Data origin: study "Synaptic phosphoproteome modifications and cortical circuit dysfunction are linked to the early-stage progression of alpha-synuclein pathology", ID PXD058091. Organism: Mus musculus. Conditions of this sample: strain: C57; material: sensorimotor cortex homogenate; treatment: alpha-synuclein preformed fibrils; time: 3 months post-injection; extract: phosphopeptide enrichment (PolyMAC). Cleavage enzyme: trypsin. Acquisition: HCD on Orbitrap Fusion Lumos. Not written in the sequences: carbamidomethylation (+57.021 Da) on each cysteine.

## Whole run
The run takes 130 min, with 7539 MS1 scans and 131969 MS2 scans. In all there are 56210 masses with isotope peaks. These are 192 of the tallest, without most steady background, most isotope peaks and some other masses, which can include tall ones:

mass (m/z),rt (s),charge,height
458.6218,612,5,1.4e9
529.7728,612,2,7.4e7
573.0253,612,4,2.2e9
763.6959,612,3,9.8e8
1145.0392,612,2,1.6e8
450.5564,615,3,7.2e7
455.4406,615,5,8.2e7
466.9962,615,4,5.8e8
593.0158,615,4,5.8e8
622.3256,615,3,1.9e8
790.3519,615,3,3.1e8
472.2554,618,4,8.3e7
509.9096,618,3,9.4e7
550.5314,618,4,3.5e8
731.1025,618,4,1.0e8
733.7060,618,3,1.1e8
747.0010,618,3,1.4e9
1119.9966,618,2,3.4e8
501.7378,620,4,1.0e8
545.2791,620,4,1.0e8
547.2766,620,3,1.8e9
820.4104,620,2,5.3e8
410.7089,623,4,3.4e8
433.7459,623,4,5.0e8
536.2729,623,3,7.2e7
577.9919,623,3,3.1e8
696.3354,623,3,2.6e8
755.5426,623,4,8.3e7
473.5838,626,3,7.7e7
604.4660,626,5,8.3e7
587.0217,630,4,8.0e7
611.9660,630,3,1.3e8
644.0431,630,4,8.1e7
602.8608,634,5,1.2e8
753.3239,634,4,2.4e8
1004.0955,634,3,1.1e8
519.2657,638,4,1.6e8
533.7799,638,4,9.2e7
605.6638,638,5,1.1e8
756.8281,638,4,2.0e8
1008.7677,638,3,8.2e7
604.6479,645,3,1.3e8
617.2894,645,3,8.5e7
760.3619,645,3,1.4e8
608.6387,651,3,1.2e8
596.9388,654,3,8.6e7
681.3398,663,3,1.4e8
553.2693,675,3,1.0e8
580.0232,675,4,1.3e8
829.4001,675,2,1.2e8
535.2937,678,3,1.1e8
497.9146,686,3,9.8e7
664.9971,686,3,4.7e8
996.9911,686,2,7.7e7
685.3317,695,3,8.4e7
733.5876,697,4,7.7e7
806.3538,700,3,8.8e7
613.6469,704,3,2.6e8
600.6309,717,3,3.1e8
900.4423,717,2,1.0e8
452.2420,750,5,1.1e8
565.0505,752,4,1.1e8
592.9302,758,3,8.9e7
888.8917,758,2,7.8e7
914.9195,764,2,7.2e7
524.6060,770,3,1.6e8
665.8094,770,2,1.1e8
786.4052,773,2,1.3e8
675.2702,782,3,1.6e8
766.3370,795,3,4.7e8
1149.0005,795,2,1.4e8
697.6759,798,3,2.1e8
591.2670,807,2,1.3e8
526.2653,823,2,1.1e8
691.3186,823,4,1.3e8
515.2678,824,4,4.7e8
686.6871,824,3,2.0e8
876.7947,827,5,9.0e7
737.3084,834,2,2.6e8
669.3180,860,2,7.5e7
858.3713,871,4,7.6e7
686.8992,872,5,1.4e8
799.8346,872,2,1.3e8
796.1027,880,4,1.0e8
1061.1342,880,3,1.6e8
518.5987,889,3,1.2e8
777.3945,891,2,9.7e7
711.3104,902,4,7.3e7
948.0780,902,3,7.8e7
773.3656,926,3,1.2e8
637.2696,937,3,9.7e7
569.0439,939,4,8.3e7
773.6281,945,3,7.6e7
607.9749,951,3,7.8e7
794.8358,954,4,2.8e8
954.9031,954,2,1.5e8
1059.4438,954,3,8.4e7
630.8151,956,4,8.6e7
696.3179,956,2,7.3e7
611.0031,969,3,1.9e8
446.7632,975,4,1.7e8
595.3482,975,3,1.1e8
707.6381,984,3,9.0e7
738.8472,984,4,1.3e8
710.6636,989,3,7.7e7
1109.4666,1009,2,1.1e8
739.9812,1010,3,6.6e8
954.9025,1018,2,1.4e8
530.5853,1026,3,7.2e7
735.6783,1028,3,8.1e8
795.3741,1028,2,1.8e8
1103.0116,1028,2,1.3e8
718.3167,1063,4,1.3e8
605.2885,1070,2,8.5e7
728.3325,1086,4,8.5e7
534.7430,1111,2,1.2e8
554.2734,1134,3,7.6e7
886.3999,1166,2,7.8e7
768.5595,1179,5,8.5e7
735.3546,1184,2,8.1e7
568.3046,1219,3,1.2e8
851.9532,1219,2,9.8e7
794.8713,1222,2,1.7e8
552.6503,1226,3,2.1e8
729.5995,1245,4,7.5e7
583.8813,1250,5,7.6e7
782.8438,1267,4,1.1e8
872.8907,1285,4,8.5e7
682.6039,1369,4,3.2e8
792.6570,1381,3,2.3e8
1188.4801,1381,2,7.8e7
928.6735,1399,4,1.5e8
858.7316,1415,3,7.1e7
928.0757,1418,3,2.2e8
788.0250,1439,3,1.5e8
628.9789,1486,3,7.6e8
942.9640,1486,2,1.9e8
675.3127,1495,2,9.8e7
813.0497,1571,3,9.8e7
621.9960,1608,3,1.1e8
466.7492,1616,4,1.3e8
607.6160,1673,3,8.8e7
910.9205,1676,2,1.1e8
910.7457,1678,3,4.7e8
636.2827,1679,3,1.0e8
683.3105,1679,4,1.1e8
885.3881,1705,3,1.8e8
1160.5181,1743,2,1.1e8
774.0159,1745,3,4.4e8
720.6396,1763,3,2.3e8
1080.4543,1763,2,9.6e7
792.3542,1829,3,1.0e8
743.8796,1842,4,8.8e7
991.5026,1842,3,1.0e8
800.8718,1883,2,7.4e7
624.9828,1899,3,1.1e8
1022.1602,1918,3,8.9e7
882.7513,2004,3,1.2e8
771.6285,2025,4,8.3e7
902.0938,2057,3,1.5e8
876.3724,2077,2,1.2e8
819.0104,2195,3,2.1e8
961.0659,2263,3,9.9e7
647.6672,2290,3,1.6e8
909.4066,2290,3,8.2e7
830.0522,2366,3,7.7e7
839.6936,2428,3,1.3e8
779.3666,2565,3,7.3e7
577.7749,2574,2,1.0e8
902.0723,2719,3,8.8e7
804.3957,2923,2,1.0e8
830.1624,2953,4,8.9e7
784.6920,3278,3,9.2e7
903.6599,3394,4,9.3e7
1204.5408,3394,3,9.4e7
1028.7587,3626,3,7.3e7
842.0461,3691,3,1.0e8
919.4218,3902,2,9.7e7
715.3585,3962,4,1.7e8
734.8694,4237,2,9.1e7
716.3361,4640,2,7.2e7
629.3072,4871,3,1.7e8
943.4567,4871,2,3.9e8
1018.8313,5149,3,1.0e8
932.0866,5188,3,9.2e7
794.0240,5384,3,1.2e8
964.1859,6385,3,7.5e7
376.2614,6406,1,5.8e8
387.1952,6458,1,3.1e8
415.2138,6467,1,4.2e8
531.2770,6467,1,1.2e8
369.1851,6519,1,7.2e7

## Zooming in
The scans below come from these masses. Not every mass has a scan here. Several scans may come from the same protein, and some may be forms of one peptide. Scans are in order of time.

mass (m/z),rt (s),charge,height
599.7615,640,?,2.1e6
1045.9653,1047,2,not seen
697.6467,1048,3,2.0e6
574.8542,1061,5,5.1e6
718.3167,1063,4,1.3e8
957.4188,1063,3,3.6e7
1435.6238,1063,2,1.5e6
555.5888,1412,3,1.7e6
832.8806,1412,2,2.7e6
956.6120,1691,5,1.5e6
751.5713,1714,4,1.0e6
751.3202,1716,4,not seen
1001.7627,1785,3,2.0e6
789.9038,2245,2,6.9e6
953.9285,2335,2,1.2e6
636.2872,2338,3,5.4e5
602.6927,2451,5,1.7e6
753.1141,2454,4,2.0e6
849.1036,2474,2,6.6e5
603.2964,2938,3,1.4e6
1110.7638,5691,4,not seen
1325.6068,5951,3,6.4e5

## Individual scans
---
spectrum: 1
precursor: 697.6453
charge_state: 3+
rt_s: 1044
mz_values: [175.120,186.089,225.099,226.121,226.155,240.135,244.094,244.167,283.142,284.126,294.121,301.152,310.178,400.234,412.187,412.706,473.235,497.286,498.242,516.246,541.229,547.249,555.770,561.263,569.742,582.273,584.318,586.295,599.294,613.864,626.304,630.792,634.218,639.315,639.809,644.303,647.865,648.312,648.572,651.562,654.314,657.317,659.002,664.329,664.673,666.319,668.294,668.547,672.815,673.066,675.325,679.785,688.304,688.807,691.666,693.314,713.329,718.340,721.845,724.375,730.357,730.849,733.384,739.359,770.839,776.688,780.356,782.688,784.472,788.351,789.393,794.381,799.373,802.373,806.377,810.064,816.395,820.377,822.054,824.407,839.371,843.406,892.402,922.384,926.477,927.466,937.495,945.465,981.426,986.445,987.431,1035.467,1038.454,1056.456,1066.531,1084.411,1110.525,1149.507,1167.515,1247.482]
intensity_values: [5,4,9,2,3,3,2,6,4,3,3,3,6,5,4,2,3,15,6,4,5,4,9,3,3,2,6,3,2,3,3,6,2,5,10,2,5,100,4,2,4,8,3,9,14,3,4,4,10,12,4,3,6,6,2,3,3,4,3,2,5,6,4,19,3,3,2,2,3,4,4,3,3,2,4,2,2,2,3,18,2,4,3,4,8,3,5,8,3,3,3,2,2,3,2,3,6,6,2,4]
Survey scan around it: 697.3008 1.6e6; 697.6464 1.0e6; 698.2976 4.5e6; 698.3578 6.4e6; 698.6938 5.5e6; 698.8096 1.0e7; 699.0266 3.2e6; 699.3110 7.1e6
Top candidate: ATQSQPADQELGS[Phospho]NSPPQR 0.90; or ATQSQPADQELGSNS[Phospho]PPQR 0.10
The doubt is over which residue is modified.
Peak identities, assuming the first: {"175.120": "y1+", "400.234": "y3+", "497.286": "y4+", "584.318": "y5+", "922.384": "y8+", "1035.467": "y9+", "788.351": "y14++", "301.152": "b3+", "516.246": "b5+", "1056.456": "b10+", "824.407": "y8-H3PO4+", "412.706": "y8-H3PO4++", "937.495": "y9-H3PO4+", "1066.531": "y10-H3PO4+", "739.359": "y14-H3PO4++", "283.142": "b3-H2O+", "284.126": "b3-NH3+", "666.319": "b7-H2O+", "1038.454": "b10-H2O+", "412.187": "int. QPAD", "541.229": "int. PADQE", "654.314": "int. PADQEL"}

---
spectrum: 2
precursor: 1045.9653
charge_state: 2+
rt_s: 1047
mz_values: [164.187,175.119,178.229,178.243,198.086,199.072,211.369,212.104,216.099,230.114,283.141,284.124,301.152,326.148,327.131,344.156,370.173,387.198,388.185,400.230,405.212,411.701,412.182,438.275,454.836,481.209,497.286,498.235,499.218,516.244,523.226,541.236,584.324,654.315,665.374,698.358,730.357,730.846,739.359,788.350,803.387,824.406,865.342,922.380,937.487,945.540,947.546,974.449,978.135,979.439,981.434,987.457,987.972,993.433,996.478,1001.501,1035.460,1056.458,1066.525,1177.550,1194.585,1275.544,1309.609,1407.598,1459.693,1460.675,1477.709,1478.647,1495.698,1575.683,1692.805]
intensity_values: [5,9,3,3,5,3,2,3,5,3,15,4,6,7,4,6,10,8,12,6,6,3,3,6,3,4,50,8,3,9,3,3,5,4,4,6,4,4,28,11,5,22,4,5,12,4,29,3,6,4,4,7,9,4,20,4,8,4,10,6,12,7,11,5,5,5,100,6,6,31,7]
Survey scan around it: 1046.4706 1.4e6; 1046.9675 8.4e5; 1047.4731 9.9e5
The same neutral mass as scan 1, in a different charge state and at about the same time. Recurring here: that scan's b10+, y1+, y3+, y4+, y5+, y8+, y9+ and y14++.
Top candidate: ATQSQPADQELGS[Phospho]NSPPQR 0.95
Peak identities: {"175.119": "y1+", "400.230": "y3+", "497.286": "y4+", "584.324": "y5+", "698.358": "y6+", "865.342": "y7+", "922.380": "y8+", "1035.460": "y9+", "1407.598": "y12+", "1478.647": "y13+", "1575.683": "y14+", "788.350": "y14++", "301.152": "b3+", "388.185": "b4+", "516.244": "b5+", "1056.458": "b10+", "824.406": "y8-H3PO4+", "937.487": "y9-H3PO4+", "1066.525": "y10-H3PO4+", "1194.585": "y11-H3PO4+", "1275.544": "y11-NH3+", "1309.609": "y12-H3PO4+", "1477.709": "y14-H3PO4+", "739.359": "y14-H3PO4++", "803.387": "y15-H3PO4++", "1692.805": "y16-H3PO4+", "283.141": "b3-H2O+", "284.124": "b3-NH3+", "370.173": "b4-H2O+", "498.235": "b5-H2O+", "499.218": "b5-NH3+", "198.086": "int. QS-H2O", "212.104": "int. TQ-H2O", "216.099": "int. QS", "230.114": "int. TQ", "326.148": "int. QSQ-H2O", "344.156": "int. QSQ", "412.182": "int. QPAD", "654.315": "int. PADQEL"}

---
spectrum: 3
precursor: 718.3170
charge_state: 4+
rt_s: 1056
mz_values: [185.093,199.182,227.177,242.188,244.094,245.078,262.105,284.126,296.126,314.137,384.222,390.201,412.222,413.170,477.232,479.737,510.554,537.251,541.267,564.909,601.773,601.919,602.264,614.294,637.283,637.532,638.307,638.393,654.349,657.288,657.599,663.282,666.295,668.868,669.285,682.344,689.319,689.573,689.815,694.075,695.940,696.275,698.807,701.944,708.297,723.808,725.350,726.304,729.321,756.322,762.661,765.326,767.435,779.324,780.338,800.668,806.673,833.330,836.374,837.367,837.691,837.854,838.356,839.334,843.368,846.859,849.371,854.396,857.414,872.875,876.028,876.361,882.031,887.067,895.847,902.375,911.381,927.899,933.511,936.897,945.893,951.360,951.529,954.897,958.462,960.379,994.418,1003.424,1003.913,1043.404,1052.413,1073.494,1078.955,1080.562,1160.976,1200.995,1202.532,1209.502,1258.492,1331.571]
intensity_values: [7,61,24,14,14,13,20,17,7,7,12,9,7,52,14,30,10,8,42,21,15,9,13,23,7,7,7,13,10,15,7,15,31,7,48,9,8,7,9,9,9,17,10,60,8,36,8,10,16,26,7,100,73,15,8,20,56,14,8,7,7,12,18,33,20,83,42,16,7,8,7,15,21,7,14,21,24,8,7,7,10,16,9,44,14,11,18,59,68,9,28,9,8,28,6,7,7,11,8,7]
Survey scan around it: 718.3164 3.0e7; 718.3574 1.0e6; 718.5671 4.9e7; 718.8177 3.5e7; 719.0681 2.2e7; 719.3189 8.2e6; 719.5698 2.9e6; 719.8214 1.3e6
Top candidate: LLKPGEEPSEYT[Phospho]DEEDTKDHSKQD 0.99
Peak identities: {"262.105": "y2+", "390.201": "y3+", "477.232": "y4+", "614.294": "y5+", "729.321": "y6+", "857.414": "y7+", "958.462": "y8+", "479.737": "y8++", "1073.494": "y9+", "537.251": "y9++", "1202.532": "y10+", "601.773": "y10++", "1331.571": "y11+", "666.295": "y11++", "723.808": "y12++", "895.847": "y14++", "960.379": "y15++", "1052.413": "y17++", "701.944": "y17+++", "1258.492": "y21++", "839.334": "y21+++", "882.031": "y22+++", "227.177": "b2+", "638.393": "b6+", "767.435": "b7+", "384.222": "b7++", "951.529": "b9+", "1080.562": "b10+", "244.094": "y2-H2O+", "245.078": "y2-NH3+", "657.288": "y11-H2O++", "765.326": "y13-H3PO4++", "846.859": "y14-H3PO4++", "911.381": "y15-H3PO4++", "951.360": "y15-H2O++", "954.897": "y16-H3PO4++", "1003.424": "y17-H3PO4++", "1043.404": "y17-H2O++", "1160.976": "y20-H3PO4++", "1209.502": "y21-H3PO4++", "933.511": "b9-H2O+", "199.182": "a2+", "185.093": "int. PS", "242.188": "int. LK", "284.126": "int. PGE", "296.126": "int. EPS-H2O", "314.137": "int. EPS", "412.222": "int. KPGE", "413.170": "int. PGEE"}

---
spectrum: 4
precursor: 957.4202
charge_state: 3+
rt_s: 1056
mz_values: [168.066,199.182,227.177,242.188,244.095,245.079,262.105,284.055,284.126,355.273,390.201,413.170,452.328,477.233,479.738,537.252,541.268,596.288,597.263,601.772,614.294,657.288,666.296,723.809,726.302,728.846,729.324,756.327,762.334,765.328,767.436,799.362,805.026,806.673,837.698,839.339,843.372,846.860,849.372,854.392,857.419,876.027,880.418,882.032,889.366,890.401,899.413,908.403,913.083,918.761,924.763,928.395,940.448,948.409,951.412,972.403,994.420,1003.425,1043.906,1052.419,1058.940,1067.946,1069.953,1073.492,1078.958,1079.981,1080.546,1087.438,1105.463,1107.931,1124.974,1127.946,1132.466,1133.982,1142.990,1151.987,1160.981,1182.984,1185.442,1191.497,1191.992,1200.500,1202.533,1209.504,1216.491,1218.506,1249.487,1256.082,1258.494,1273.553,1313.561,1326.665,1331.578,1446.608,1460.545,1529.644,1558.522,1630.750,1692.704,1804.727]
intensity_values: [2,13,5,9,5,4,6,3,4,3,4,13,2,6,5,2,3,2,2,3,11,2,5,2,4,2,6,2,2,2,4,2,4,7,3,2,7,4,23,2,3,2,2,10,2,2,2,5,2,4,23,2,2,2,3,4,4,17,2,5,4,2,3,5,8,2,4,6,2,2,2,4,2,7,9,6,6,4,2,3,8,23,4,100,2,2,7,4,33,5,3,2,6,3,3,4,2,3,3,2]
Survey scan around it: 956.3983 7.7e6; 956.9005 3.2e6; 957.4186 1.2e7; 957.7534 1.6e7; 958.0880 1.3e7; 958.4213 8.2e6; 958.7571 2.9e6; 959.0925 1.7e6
The same neutral mass as scan 3, in a different charge state and at about the same time. The peaks in common include scan 3's y10+, y10++, y11+, y11++, y12++, y17++, y21++ and y22+++.
Top candidate: LLKPGEEPSEYT[Phospho]DEEDTKDHSKQD 0.98
Peak identities: {"262.105": "y2+", "390.201": "y3+", "477.233": "y4+", "614.294": "y5+", "729.324": "y6+", "857.419": "y7+", "479.738": "y8++", "1073.492": "y9+", "537.252": "y9++", "1202.533": "y10+", "601.772": "y10++", "1331.578": "y11+", "666.296": "y11++", "1446.608": "y12+", "723.809": "y12++", "1052.419": "y17++", "1258.494": "y21++", "882.032": "y22+++", "227.177": "b2+", "355.273": "b3+", "452.328": "b4+", "767.436": "b7+", "244.095": "y2-H2O+", "245.079": "y2-NH3+", "596.288": "y5-H2O+", "597.263": "y5-NH3+", "940.448": "y8-H2O+", "1313.561": "y11-H2O+", "657.288": "y11-H2O++", "1529.644": "y13-H3PO4+", "765.328": "y13-H3PO4++", "1692.704": "y14-H3PO4+", "846.860": "y14-H3PO4++", "1003.425": "y17-H3PO4++", "1043.906": "y17-NH3++", "1067.946": "y18-H3PO4++", "1107.931": "y18-H2O++", "1132.466": "y19-H3PO4++", "1160.981": "y20-H3PO4++", "1209.504": "y21-H3PO4++", "1249.487": "y21-H2O++", "1273.553": "y22-H3PO4++", "1326.665": "b12-H3PO4+", "1256.082": "b22-H3PO4++", "199.182": "a2+", "924.763": "precursor-H3PO4+++", "951.412": "precursor-H2O+++", "242.188": "int. LK", "284.126": "int. PGE", "413.170": "int. PGEE"}

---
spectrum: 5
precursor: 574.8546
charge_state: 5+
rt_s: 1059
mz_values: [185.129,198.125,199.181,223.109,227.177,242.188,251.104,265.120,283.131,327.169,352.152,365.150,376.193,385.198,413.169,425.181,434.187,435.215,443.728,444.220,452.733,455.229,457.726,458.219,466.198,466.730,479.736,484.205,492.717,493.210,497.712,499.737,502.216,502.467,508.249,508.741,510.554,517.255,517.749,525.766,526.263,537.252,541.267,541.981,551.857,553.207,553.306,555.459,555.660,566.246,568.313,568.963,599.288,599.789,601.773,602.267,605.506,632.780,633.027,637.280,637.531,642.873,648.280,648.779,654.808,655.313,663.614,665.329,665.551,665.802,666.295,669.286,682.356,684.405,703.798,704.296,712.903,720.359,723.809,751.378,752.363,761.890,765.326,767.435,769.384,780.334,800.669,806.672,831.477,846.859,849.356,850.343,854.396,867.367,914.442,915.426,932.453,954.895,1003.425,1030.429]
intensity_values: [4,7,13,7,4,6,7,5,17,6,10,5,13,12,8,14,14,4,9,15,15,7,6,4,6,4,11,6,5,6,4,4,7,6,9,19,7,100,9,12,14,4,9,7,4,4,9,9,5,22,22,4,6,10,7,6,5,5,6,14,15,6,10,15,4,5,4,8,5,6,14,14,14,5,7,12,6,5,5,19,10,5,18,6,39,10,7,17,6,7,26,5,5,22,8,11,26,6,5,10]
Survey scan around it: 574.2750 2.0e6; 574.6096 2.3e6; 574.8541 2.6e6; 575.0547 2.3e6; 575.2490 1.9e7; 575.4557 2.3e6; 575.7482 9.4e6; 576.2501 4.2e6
The same neutral mass as scan 4, in a different charge state and at about the same time. Recurring here: that scan's b2+, b7+, y8++, y9++, y10++, y11++ and y12++.
Top candidate: LLKPGEEPSEYT[Phospho]DEEDTKDHSKQD 0.80; or LLKPGEEPS[Phospho]EYTDEEDTKDHSKQD 0.05
The doubt is over which residue is modified.
Peak identities, assuming the first: {"479.736": "y8++", "537.252": "y9++", "601.773": "y10++", "666.295": "y11++", "723.809": "y12++", "227.177": "b2+", "767.435": "b7+", "765.326": "y13-H3PO4++", "846.859": "y14-H3PO4++", "954.895": "y16-H3PO4++", "1003.425": "y17-H3PO4++", "199.181": "a2+"}

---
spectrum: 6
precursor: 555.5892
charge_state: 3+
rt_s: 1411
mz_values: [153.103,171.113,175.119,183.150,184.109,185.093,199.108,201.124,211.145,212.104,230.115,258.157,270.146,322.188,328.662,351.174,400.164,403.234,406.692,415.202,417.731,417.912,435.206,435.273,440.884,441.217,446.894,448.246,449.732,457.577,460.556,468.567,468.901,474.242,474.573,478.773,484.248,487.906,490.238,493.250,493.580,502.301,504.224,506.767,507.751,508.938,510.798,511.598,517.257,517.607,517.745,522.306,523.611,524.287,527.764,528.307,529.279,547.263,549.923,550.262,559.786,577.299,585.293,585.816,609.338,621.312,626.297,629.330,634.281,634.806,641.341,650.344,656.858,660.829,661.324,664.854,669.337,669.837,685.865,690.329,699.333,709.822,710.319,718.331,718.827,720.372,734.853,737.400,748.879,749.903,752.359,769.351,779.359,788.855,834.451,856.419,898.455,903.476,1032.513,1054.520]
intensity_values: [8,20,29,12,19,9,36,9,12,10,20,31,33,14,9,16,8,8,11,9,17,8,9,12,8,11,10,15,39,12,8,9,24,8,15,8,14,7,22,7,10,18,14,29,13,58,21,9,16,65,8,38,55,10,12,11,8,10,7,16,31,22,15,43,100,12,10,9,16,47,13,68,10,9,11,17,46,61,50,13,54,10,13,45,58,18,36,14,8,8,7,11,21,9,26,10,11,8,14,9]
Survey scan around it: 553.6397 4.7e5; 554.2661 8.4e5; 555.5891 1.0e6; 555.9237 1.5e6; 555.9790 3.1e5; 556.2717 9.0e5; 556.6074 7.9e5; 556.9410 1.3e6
Top candidate: AGTPAHES[Phospho]PQSSIFR 0.99
Peak identities: {"175.119": "y1+", "322.188": "y2+", "435.273": "y3+", "522.306": "y4+", "609.338": "y5+", "737.400": "y6+", "834.451": "y7+", "417.731": "y7++", "634.281": "y10++", "718.331": "y12++", "230.115": "b3+", "720.372": "y6-NH3+", "903.476": "y8-H3PO4+", "1032.513": "y9-H3PO4+", "585.293": "y10-H3PO4++", "669.337": "y12-H3PO4++", "788.855": "y14-NH3++", "212.104": "b3-H2O+", "517.257": "b6-H2O+", "270.146": "int. TPA", "669.837": "y12-H3PO4++ isotope", "718.827": "y12++ isotope"}

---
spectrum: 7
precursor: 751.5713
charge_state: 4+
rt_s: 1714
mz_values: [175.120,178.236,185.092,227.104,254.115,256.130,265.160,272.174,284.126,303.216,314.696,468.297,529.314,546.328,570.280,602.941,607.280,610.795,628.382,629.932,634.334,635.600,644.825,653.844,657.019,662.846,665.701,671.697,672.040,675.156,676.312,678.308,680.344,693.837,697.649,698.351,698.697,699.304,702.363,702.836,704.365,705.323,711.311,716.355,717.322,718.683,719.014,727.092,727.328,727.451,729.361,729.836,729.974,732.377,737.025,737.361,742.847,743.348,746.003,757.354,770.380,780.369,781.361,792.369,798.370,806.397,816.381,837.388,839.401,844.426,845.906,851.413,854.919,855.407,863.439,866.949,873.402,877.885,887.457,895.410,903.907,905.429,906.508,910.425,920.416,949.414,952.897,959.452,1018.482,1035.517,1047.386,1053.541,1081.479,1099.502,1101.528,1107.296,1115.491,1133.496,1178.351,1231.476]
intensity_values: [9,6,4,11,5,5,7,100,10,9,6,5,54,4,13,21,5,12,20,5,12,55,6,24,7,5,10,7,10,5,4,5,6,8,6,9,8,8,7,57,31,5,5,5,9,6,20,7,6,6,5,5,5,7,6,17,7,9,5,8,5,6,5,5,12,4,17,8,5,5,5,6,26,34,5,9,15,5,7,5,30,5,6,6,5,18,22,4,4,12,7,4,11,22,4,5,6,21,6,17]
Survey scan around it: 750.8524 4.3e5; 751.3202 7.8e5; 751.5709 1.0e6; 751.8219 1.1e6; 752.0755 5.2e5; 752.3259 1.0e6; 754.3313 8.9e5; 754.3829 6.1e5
Top candidate: EN[Deamidated]GKSEAVGPEPGS[Phospho]S[Phospho]GEETSDAVVPEKR 0.90
Peak identities: {"175.120": "y1+", "303.216": "y2+", "529.314": "y4+", "265.160": "y4++", "628.382": "y5+", "314.696": "y5++", "727.451": "y6+", "680.344": "y12++", "952.897": "y17++", "635.600": "y17+++", "729.974": "y20+++", "816.381": "b8+", "873.402": "b9+", "1099.502": "b11+", "903.907": "y17-H3PO4++", "699.304": "b7-H2O+", "798.370": "b8-H2O+", "284.126": "int. GPE"}

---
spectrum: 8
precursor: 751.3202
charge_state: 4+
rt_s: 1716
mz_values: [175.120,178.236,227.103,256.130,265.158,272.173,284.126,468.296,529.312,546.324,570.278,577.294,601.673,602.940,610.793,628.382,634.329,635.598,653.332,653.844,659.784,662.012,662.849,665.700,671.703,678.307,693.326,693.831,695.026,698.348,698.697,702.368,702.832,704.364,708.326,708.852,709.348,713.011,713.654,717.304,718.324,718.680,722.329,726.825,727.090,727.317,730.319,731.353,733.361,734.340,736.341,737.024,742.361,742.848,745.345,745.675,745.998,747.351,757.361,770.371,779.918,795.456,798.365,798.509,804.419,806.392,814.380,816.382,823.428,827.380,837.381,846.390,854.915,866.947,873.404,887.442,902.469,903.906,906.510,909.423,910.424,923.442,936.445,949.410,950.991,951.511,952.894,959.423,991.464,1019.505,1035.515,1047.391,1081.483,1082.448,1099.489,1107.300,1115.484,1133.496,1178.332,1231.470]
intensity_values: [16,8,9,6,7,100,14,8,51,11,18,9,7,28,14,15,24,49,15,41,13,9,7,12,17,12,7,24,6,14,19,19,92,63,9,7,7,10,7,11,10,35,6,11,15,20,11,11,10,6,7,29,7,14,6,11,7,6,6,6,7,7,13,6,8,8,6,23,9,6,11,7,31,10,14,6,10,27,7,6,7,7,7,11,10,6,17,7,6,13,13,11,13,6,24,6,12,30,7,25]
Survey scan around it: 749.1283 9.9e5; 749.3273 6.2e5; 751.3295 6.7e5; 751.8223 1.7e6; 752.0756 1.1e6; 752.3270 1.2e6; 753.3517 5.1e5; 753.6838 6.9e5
Top candidate: unassigned

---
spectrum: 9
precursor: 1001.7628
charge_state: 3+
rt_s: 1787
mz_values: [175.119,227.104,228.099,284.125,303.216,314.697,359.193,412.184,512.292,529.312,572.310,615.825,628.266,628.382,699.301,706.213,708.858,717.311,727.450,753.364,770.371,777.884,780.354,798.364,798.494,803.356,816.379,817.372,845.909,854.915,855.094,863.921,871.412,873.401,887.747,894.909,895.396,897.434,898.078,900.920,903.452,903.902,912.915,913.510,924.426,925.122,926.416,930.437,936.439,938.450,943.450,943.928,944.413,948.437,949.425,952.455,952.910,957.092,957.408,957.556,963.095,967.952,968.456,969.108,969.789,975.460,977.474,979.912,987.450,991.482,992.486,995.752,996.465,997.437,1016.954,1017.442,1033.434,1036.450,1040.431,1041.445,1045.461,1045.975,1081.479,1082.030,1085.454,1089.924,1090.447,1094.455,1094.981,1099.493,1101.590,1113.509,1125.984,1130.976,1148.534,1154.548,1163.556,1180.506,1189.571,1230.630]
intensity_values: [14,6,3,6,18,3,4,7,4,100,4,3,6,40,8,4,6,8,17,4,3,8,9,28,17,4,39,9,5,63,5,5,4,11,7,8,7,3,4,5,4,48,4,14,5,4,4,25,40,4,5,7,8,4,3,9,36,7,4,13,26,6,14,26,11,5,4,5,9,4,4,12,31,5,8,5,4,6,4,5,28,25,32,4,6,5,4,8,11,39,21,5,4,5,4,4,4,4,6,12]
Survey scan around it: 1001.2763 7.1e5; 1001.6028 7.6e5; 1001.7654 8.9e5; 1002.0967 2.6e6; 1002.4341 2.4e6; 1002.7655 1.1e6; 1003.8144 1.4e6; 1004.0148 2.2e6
Same neutral mass as scan 7, in a different charge state. Shared peaks include that scan's b9+, b11+, y1+, y2+, y4+, y5+, y5++ and y6+.
Top candidate: EN[Deamidated]GKSEAVGPEPGS[Phospho]S[Phospho]GEETSDAVVPEKR 0.90
Peak identities: {"175.119": "y1+", "303.216": "y2+", "529.312": "y4+", "628.382": "y5+", "314.697": "y5++", "727.450": "y6+", "798.494": "y7+", "913.510": "y8+", "1101.590": "y10+", "1230.630": "y11+", "615.825": "y11++", "708.858": "y13++", "1094.455": "y20++", "717.311": "b7+", "816.379": "b8+", "873.401": "b9+", "1099.493": "b11+", "512.292": "y4-NH3+", "903.902": "y17-H3PO4++", "1016.954": "y19-H3PO4++", "1045.461": "y20-H3PO4++", "1085.454": "y20-H2O++", "412.184": "b4-H2O+", "628.266": "b6-H2O+", "699.301": "b7-H2O+", "798.364": "b8-H2O+", "952.455": "b10-H2O+", "1081.479": "b11-H2O+", "1089.924": "b22-H3PO4++", "969.108": "precursor-H3PO4+++", "995.752": "precursor-H2O+++", "227.104": "int. PE", "284.125": "int. GPE"}

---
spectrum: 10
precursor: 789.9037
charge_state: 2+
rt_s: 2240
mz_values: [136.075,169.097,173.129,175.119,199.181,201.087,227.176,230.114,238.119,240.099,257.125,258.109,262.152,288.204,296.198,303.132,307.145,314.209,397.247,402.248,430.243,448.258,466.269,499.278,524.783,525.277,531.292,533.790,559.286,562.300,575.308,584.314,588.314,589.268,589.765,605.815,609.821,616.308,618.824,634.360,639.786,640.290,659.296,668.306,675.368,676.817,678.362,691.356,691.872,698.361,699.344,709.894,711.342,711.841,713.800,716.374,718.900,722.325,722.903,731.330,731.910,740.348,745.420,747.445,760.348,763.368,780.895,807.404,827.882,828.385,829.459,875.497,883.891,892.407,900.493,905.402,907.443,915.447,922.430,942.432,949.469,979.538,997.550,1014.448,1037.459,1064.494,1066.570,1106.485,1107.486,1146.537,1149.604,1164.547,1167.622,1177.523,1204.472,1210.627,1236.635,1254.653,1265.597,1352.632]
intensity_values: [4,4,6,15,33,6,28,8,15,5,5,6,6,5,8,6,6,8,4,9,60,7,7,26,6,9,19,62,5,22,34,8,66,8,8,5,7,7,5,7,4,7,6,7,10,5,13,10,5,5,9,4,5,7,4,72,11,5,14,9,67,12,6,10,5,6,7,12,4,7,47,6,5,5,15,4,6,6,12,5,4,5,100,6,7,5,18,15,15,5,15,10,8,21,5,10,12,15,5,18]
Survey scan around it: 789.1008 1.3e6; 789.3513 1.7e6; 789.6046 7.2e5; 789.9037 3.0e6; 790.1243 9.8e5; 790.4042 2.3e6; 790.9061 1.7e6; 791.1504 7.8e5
Top candidate: LLSTS[Phospho]PALQGTPASR 0.99
Peak identities: {"175.119": "y1+", "262.152": "y2+", "430.243": "y4+", "531.292": "y5+", "588.314": "y6+", "716.374": "y7+", "829.459": "y8+", "900.493": "y9+", "997.550": "y10+", "499.278": "y10++", "1164.547": "y11+", "1265.597": "y12+", "1352.632": "y13+", "676.817": "y13++", "227.176": "b2+", "314.209": "b3+", "698.361": "y7-H2O+", "699.344": "y7-NH3+", "979.538": "y10-H2O+", "1066.570": "y11-H3PO4+", "1146.537": "y11-H2O+", "533.790": "y11-H3PO4++", "1167.622": "y12-H3PO4+", "584.314": "y12-H3PO4++", "1254.653": "y13-H3PO4+", "668.306": "y13-NH3++", "296.198": "b3-H2O+", "397.247": "b4-H2O+", "199.181": "a2+", "780.895": "precursor-H2O++", "169.097": "int. PA"}

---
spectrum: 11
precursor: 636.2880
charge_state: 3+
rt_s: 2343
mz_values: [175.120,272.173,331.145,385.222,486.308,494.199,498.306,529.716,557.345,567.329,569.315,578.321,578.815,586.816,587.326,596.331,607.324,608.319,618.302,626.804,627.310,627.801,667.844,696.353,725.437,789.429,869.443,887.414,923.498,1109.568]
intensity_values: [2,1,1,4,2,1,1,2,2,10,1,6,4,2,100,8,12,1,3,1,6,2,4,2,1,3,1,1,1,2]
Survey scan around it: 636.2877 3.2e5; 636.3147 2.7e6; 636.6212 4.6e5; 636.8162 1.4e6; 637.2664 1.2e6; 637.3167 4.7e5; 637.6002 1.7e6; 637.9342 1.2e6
Top candidate: GLCSGPGAGEES[Phospho]PAATLPR 0.90
Peak identities: {"175.120": "y1+", "272.173": "y2+", "486.308": "y4+", "557.345": "y5+", "725.437": "y7+", "331.145": "b3+", "923.498": "y9-H3PO4+", "1109.568": "y11-H3PO4+", "667.844": "y14-H3PO4++", "696.353": "y15-H3PO4++"}

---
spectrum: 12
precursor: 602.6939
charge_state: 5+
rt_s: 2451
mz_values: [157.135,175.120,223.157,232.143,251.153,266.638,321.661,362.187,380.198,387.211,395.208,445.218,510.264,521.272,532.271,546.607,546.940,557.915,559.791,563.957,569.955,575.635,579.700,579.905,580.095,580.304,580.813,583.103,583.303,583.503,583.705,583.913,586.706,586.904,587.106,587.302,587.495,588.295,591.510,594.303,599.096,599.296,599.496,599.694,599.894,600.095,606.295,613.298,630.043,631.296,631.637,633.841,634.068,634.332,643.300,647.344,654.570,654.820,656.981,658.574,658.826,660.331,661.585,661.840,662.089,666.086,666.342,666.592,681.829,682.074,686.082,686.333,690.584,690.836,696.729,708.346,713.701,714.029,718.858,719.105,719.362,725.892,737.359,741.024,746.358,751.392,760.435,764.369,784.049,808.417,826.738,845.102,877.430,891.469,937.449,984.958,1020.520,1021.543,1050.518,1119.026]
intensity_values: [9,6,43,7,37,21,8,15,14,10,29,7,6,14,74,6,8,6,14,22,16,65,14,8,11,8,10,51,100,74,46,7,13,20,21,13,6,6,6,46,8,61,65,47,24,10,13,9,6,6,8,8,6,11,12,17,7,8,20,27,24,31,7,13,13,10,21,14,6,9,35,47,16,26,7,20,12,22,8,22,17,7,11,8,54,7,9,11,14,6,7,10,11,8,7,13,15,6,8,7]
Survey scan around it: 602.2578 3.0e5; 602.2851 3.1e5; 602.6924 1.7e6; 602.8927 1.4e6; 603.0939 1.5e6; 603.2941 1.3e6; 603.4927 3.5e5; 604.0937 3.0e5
Top candidate: HIEPELAGRDS[Phospho]PVRAEMPGNLQHYGR 0.99
Peak identities: {"175.120": "y1+", "232.143": "y2+", "395.208": "y3+", "532.271": "y4+", "266.638": "y4++", "660.331": "y5+", "387.211": "y6++", "521.272": "y9++", "510.264": "y13+++", "575.635": "y15+++", "631.296": "y16+++", "764.369": "y20+++", "877.430": "y23+++", "251.153": "b2+", "380.198": "b3+", "606.295": "b5+", "559.791": "b10++", "546.607": "b14+++", "613.298": "b16+++", "984.958": "b17++", "656.981": "b17+++", "708.346": "b19+++", "1119.026": "b20++", "746.358": "b20+++", "784.049": "b21+++", "826.738": "b22+++", "643.300": "y5-NH3+", "937.449": "y16-H2O++", "362.187": "b3-H2O+", "594.303": "b11-H3PO4++", "223.157": "a2+", "583.103": "precursor-H3PO4^5", "599.096": "precursor-H2O^5", "599.296": "precursor-NH3^5", "546.940": "b14+++ isotope", "583.303": "precursor-H3PO4^5 isotope", "583.503": "precursor-H3PO4^5 2nd isotope", "583.705": "precursor-H3PO4^5 3rd isotope", "599.496": "precursor-NH3^5 isotope", "599.694": "precursor-NH3^5 2nd isotope", "599.894": "precursor-NH3^5 3rd isotope"}

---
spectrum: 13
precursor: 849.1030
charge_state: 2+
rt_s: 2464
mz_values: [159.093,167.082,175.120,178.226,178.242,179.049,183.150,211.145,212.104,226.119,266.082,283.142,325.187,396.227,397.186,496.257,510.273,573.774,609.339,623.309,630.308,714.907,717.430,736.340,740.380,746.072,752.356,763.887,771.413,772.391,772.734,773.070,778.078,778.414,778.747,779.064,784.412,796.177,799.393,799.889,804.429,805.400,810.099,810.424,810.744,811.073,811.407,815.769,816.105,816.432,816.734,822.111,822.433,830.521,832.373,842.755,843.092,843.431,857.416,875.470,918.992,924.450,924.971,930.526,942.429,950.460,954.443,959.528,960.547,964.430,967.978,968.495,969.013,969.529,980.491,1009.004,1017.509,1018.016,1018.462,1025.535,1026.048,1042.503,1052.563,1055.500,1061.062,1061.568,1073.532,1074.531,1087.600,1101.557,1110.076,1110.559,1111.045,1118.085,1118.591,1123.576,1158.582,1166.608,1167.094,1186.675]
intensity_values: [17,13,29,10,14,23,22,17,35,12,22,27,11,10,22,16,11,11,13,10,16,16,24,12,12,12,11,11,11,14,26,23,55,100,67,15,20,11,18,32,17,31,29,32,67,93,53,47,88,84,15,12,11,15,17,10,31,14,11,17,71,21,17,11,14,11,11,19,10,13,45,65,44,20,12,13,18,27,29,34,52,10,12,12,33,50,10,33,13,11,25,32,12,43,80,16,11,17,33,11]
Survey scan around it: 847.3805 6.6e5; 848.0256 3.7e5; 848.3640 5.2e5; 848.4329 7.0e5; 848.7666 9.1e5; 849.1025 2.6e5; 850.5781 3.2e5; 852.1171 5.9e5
Top candidate: unidentified

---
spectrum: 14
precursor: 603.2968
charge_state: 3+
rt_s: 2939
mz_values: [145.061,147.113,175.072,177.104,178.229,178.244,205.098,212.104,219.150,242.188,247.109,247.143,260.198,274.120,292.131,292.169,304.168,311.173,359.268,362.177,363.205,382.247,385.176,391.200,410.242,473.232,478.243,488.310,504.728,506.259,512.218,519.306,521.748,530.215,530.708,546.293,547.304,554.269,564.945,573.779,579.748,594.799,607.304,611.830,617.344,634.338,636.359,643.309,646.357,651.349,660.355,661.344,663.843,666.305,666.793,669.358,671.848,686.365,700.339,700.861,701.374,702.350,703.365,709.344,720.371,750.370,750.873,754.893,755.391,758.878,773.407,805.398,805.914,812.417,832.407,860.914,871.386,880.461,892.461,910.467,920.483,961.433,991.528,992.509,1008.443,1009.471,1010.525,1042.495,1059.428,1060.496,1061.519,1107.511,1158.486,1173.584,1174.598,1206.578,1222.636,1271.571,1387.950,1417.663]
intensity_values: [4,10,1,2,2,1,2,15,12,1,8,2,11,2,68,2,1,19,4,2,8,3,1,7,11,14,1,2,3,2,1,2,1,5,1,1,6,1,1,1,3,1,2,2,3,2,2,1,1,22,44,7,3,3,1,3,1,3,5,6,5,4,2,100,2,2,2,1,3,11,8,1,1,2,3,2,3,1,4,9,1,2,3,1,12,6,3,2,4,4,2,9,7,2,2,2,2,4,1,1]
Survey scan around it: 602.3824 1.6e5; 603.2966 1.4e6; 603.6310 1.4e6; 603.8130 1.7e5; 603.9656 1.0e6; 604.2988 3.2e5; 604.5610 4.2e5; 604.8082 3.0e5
Top candidate: SGFVPNVVHSS[Phospho]EEVIK 0.60; or SGFVPNVVHS[Phospho]SEEVIK 0.35
The doubt is over which residue is modified.
Peak identities, assuming the first: {"147.113": "y1+", "260.198": "y2+", "359.268": "y3+", "488.310": "y4+", "871.386": "y7+", "1008.443": "y8+", "504.728": "y8++", "1107.511": "y9+", "1206.578": "y10+", "709.344": "y12++", "758.878": "y13++", "832.407": "y14++", "860.914": "y15++", "145.061": "b2+", "292.131": "b3+", "391.200": "b4+", "242.188": "y2-H2O+", "773.407": "y7-H3PO4+", "910.467": "y8-H3PO4+", "1222.636": "y11-H3PO4+", "611.830": "y11-H3PO4++", "660.355": "y12-H3PO4++", "700.339": "y12-H2O++", "750.370": "y13-NH3++", "274.120": "b3-H2O+", "363.205": "a4+", "177.104": "int. GF-CO", "205.098": "int. GF", "212.104": "int. PN", "219.150": "int. FV-CO", "247.143": "int. FV", "304.168": "int. GFV", "311.173": "int. VPN", "410.242": "int. VPNV", "547.304": "int. PNVVH", "634.338": "int. PNVVHS", "750.873": "y13-NH3++ isotope"}

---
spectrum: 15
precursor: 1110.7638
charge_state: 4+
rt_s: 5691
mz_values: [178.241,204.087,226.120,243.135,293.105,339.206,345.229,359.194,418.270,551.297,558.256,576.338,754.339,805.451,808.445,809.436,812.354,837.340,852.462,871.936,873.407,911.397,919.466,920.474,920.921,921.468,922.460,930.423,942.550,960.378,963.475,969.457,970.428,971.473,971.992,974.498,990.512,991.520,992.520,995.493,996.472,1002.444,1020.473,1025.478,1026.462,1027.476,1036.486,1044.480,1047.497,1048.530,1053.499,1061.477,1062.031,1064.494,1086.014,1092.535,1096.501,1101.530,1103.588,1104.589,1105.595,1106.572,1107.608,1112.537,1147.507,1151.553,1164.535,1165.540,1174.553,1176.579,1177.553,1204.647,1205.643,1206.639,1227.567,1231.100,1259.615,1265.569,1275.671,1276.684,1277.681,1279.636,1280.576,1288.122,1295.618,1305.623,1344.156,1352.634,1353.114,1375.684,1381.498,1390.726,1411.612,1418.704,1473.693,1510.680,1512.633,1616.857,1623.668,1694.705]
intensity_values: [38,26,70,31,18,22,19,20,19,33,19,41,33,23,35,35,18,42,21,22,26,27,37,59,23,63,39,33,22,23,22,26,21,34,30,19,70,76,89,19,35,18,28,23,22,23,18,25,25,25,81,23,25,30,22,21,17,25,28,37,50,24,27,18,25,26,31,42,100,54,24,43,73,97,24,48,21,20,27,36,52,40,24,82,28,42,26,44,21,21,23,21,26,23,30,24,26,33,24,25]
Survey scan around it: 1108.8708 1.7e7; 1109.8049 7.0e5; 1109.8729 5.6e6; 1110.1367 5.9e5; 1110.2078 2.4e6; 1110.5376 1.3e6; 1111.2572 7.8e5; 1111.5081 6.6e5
Top candidate: DNKEASS[Phospho]PDDLELELENLEINDDTLELEGADEAEDLTKK 0.60; or DNKEAS[Phospho]SPDDLELELENLEINDDTLELEGADEAEDLTKK 0.30
The doubt is over which residue is modified.
Peak identities, assuming the first: {"1048.530": "y9+", "1176.579": "y11+", "1305.623": "y12+", "1418.704": "y13+", "996.472": "y18++", "1053.499": "y19++", "1174.553": "y21++", "1231.100": "y22++", "1288.122": "y23++", "1352.634": "y24++", "1473.693": "y26++", "558.256": "b5+", "1381.498": "b12+", "1623.668": "b14+", "1101.530": "y10-H2O+", "930.423": "y17-NH3++", "1044.480": "y19-H2O++", "1165.540": "y21-H2O++"}

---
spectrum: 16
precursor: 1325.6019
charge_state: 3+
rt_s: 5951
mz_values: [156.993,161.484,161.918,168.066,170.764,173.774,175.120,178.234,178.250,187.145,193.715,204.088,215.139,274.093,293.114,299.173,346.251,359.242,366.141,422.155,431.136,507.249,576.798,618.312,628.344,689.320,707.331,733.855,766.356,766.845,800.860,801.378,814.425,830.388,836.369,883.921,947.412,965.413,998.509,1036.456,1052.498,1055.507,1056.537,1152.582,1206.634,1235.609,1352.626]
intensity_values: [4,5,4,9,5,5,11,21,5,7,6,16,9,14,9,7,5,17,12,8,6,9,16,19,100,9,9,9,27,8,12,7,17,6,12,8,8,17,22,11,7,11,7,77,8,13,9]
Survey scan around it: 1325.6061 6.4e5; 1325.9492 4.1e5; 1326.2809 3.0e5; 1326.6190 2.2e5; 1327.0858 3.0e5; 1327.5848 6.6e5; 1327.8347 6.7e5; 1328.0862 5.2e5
Top candidate: TLYEEAEEASDISQQVANLAIS[Phospho]PTT[Phospho]PGPSWPGDALR at M+1 0.70; or TLYEEAEEASDIS[Phospho]QQVANLAISPTT[Phospho]PGPSWPGDALR at M+1 0.10; or TLYEEAEEAS[Phospho]DISQQVANLAISPTT[Phospho]PGPSWPGDALR at M+1 0.05
The doubt is over which residue is modified.
Peak identities, assuming the first: {"175.120": "y1+", "359.242": "y3+", "628.344": "y6+", "814.425": "y7+", "998.509": "y9+", "1152.582": "y11+", "576.798": "y11++", "766.356": "y14++", "215.139": "b2+", "507.249": "b4+", "707.331": "b6+", "836.369": "b7+", "965.413": "b8+", "1036.456": "b9+", "1235.609": "y12-H3PO4+", "618.312": "y12-H3PO4++", "800.860": "y15-H3PO4++", "689.320": "b6-H2O+", "947.412": "b8-H2O+", "187.145": "a2+", "293.114": "int. YE", "299.173": "int. QVA", "422.155": "int. YEE"}

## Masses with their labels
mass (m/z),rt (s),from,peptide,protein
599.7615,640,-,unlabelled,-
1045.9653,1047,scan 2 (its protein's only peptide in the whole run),ATQSQPADQELGS[Phospho]NSPPQR,Dpp10 (rests on one peptide)
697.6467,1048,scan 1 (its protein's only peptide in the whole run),ATQSQPADQELGS[Phospho]NSPPQR (site uncertain),Dpp10 (rests on one peptide)
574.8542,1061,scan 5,LLKPGEEPSEYT[Phospho]DEEDTKDHSKQD (site uncertain),Pgrmc2
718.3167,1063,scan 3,LLKPGEEPSEYT[Phospho]DEEDTKDHSKQD,Pgrmc2
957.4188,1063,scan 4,LLKPGEEPSEYT[Phospho]DEEDTKDHSKQD,Pgrmc2
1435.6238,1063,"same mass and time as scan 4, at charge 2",LLKPGEEPSEYT[Phospho]DEEDTKDHSKQD,Pgrmc2
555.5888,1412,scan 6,AGTPAHES[Phospho]PQSSIFR,Fam13c
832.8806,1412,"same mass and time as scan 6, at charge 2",AGTPAHES[Phospho]PQSSIFR,Fam13c
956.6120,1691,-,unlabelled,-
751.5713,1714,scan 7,EN[Deamidated]GKSEAVGPEPGS[Phospho]S[Phospho]GEETSDAVVPEKR,Fam13c
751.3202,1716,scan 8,unlabelled,-
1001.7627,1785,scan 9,EN[Deamidated]GKSEAVGPEPGS[Phospho]S[Phospho]GEETSDAVVPEKR,Fam13c
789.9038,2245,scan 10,LLSTS[Phospho]PALQGTPASR,Ncdn
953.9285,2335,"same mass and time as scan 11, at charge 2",GLCSGPGAGEES[Phospho]PAATLPR,Pgrmc2
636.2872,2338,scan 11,GLCSGPGAGEES[Phospho]PAATLPR,Pgrmc2
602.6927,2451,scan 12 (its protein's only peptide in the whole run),HIEPELAGRDS[Phospho]PVRAEMPGNLQHYGR,Ccz1 (rests on one peptide)
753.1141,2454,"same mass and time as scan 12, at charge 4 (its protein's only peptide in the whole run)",HIEPELAGRDS[Phospho]PVRAEMPGNLQHYGR,Ccz1 (rests on one peptide)
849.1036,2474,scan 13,unlabelled,-
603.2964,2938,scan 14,SGFVPNVVHSS[Phospho]EEVIK (site uncertain),Rab39b
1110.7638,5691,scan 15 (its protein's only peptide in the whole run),DNKEASS[Phospho]PDDLELELENLEINDDTLELEGADEAEDLTKK (site uncertain),Upf2 (rests on one peptide)
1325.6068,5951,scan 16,TLYEEAEEASDISQQVANLAIS[Phospho]PTT[Phospho]PGPSWPGDALR at M+1 (site uncertain),Ncdn

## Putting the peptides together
- Scans 3, 4, 5 and 11: 2 peptides of Membrane-associated progesterone receptor component 2 (Pgrmc2, Q80UU9). These scans cover residues 73-91 and 194-217 of its 217 residues.
- Scans 6, 7 and 9: 2 peptides of Protein FAM13C (Fam13c, Q9DBR2). These scans cover residues 123-137 and 392-419 of its 601 residues.
- Scans 10 and 16: 2 peptides of Neurochondrin (Ncdn, Q9Z0E0). These scans cover residues 427-462 and 579-593 of its 729 residues.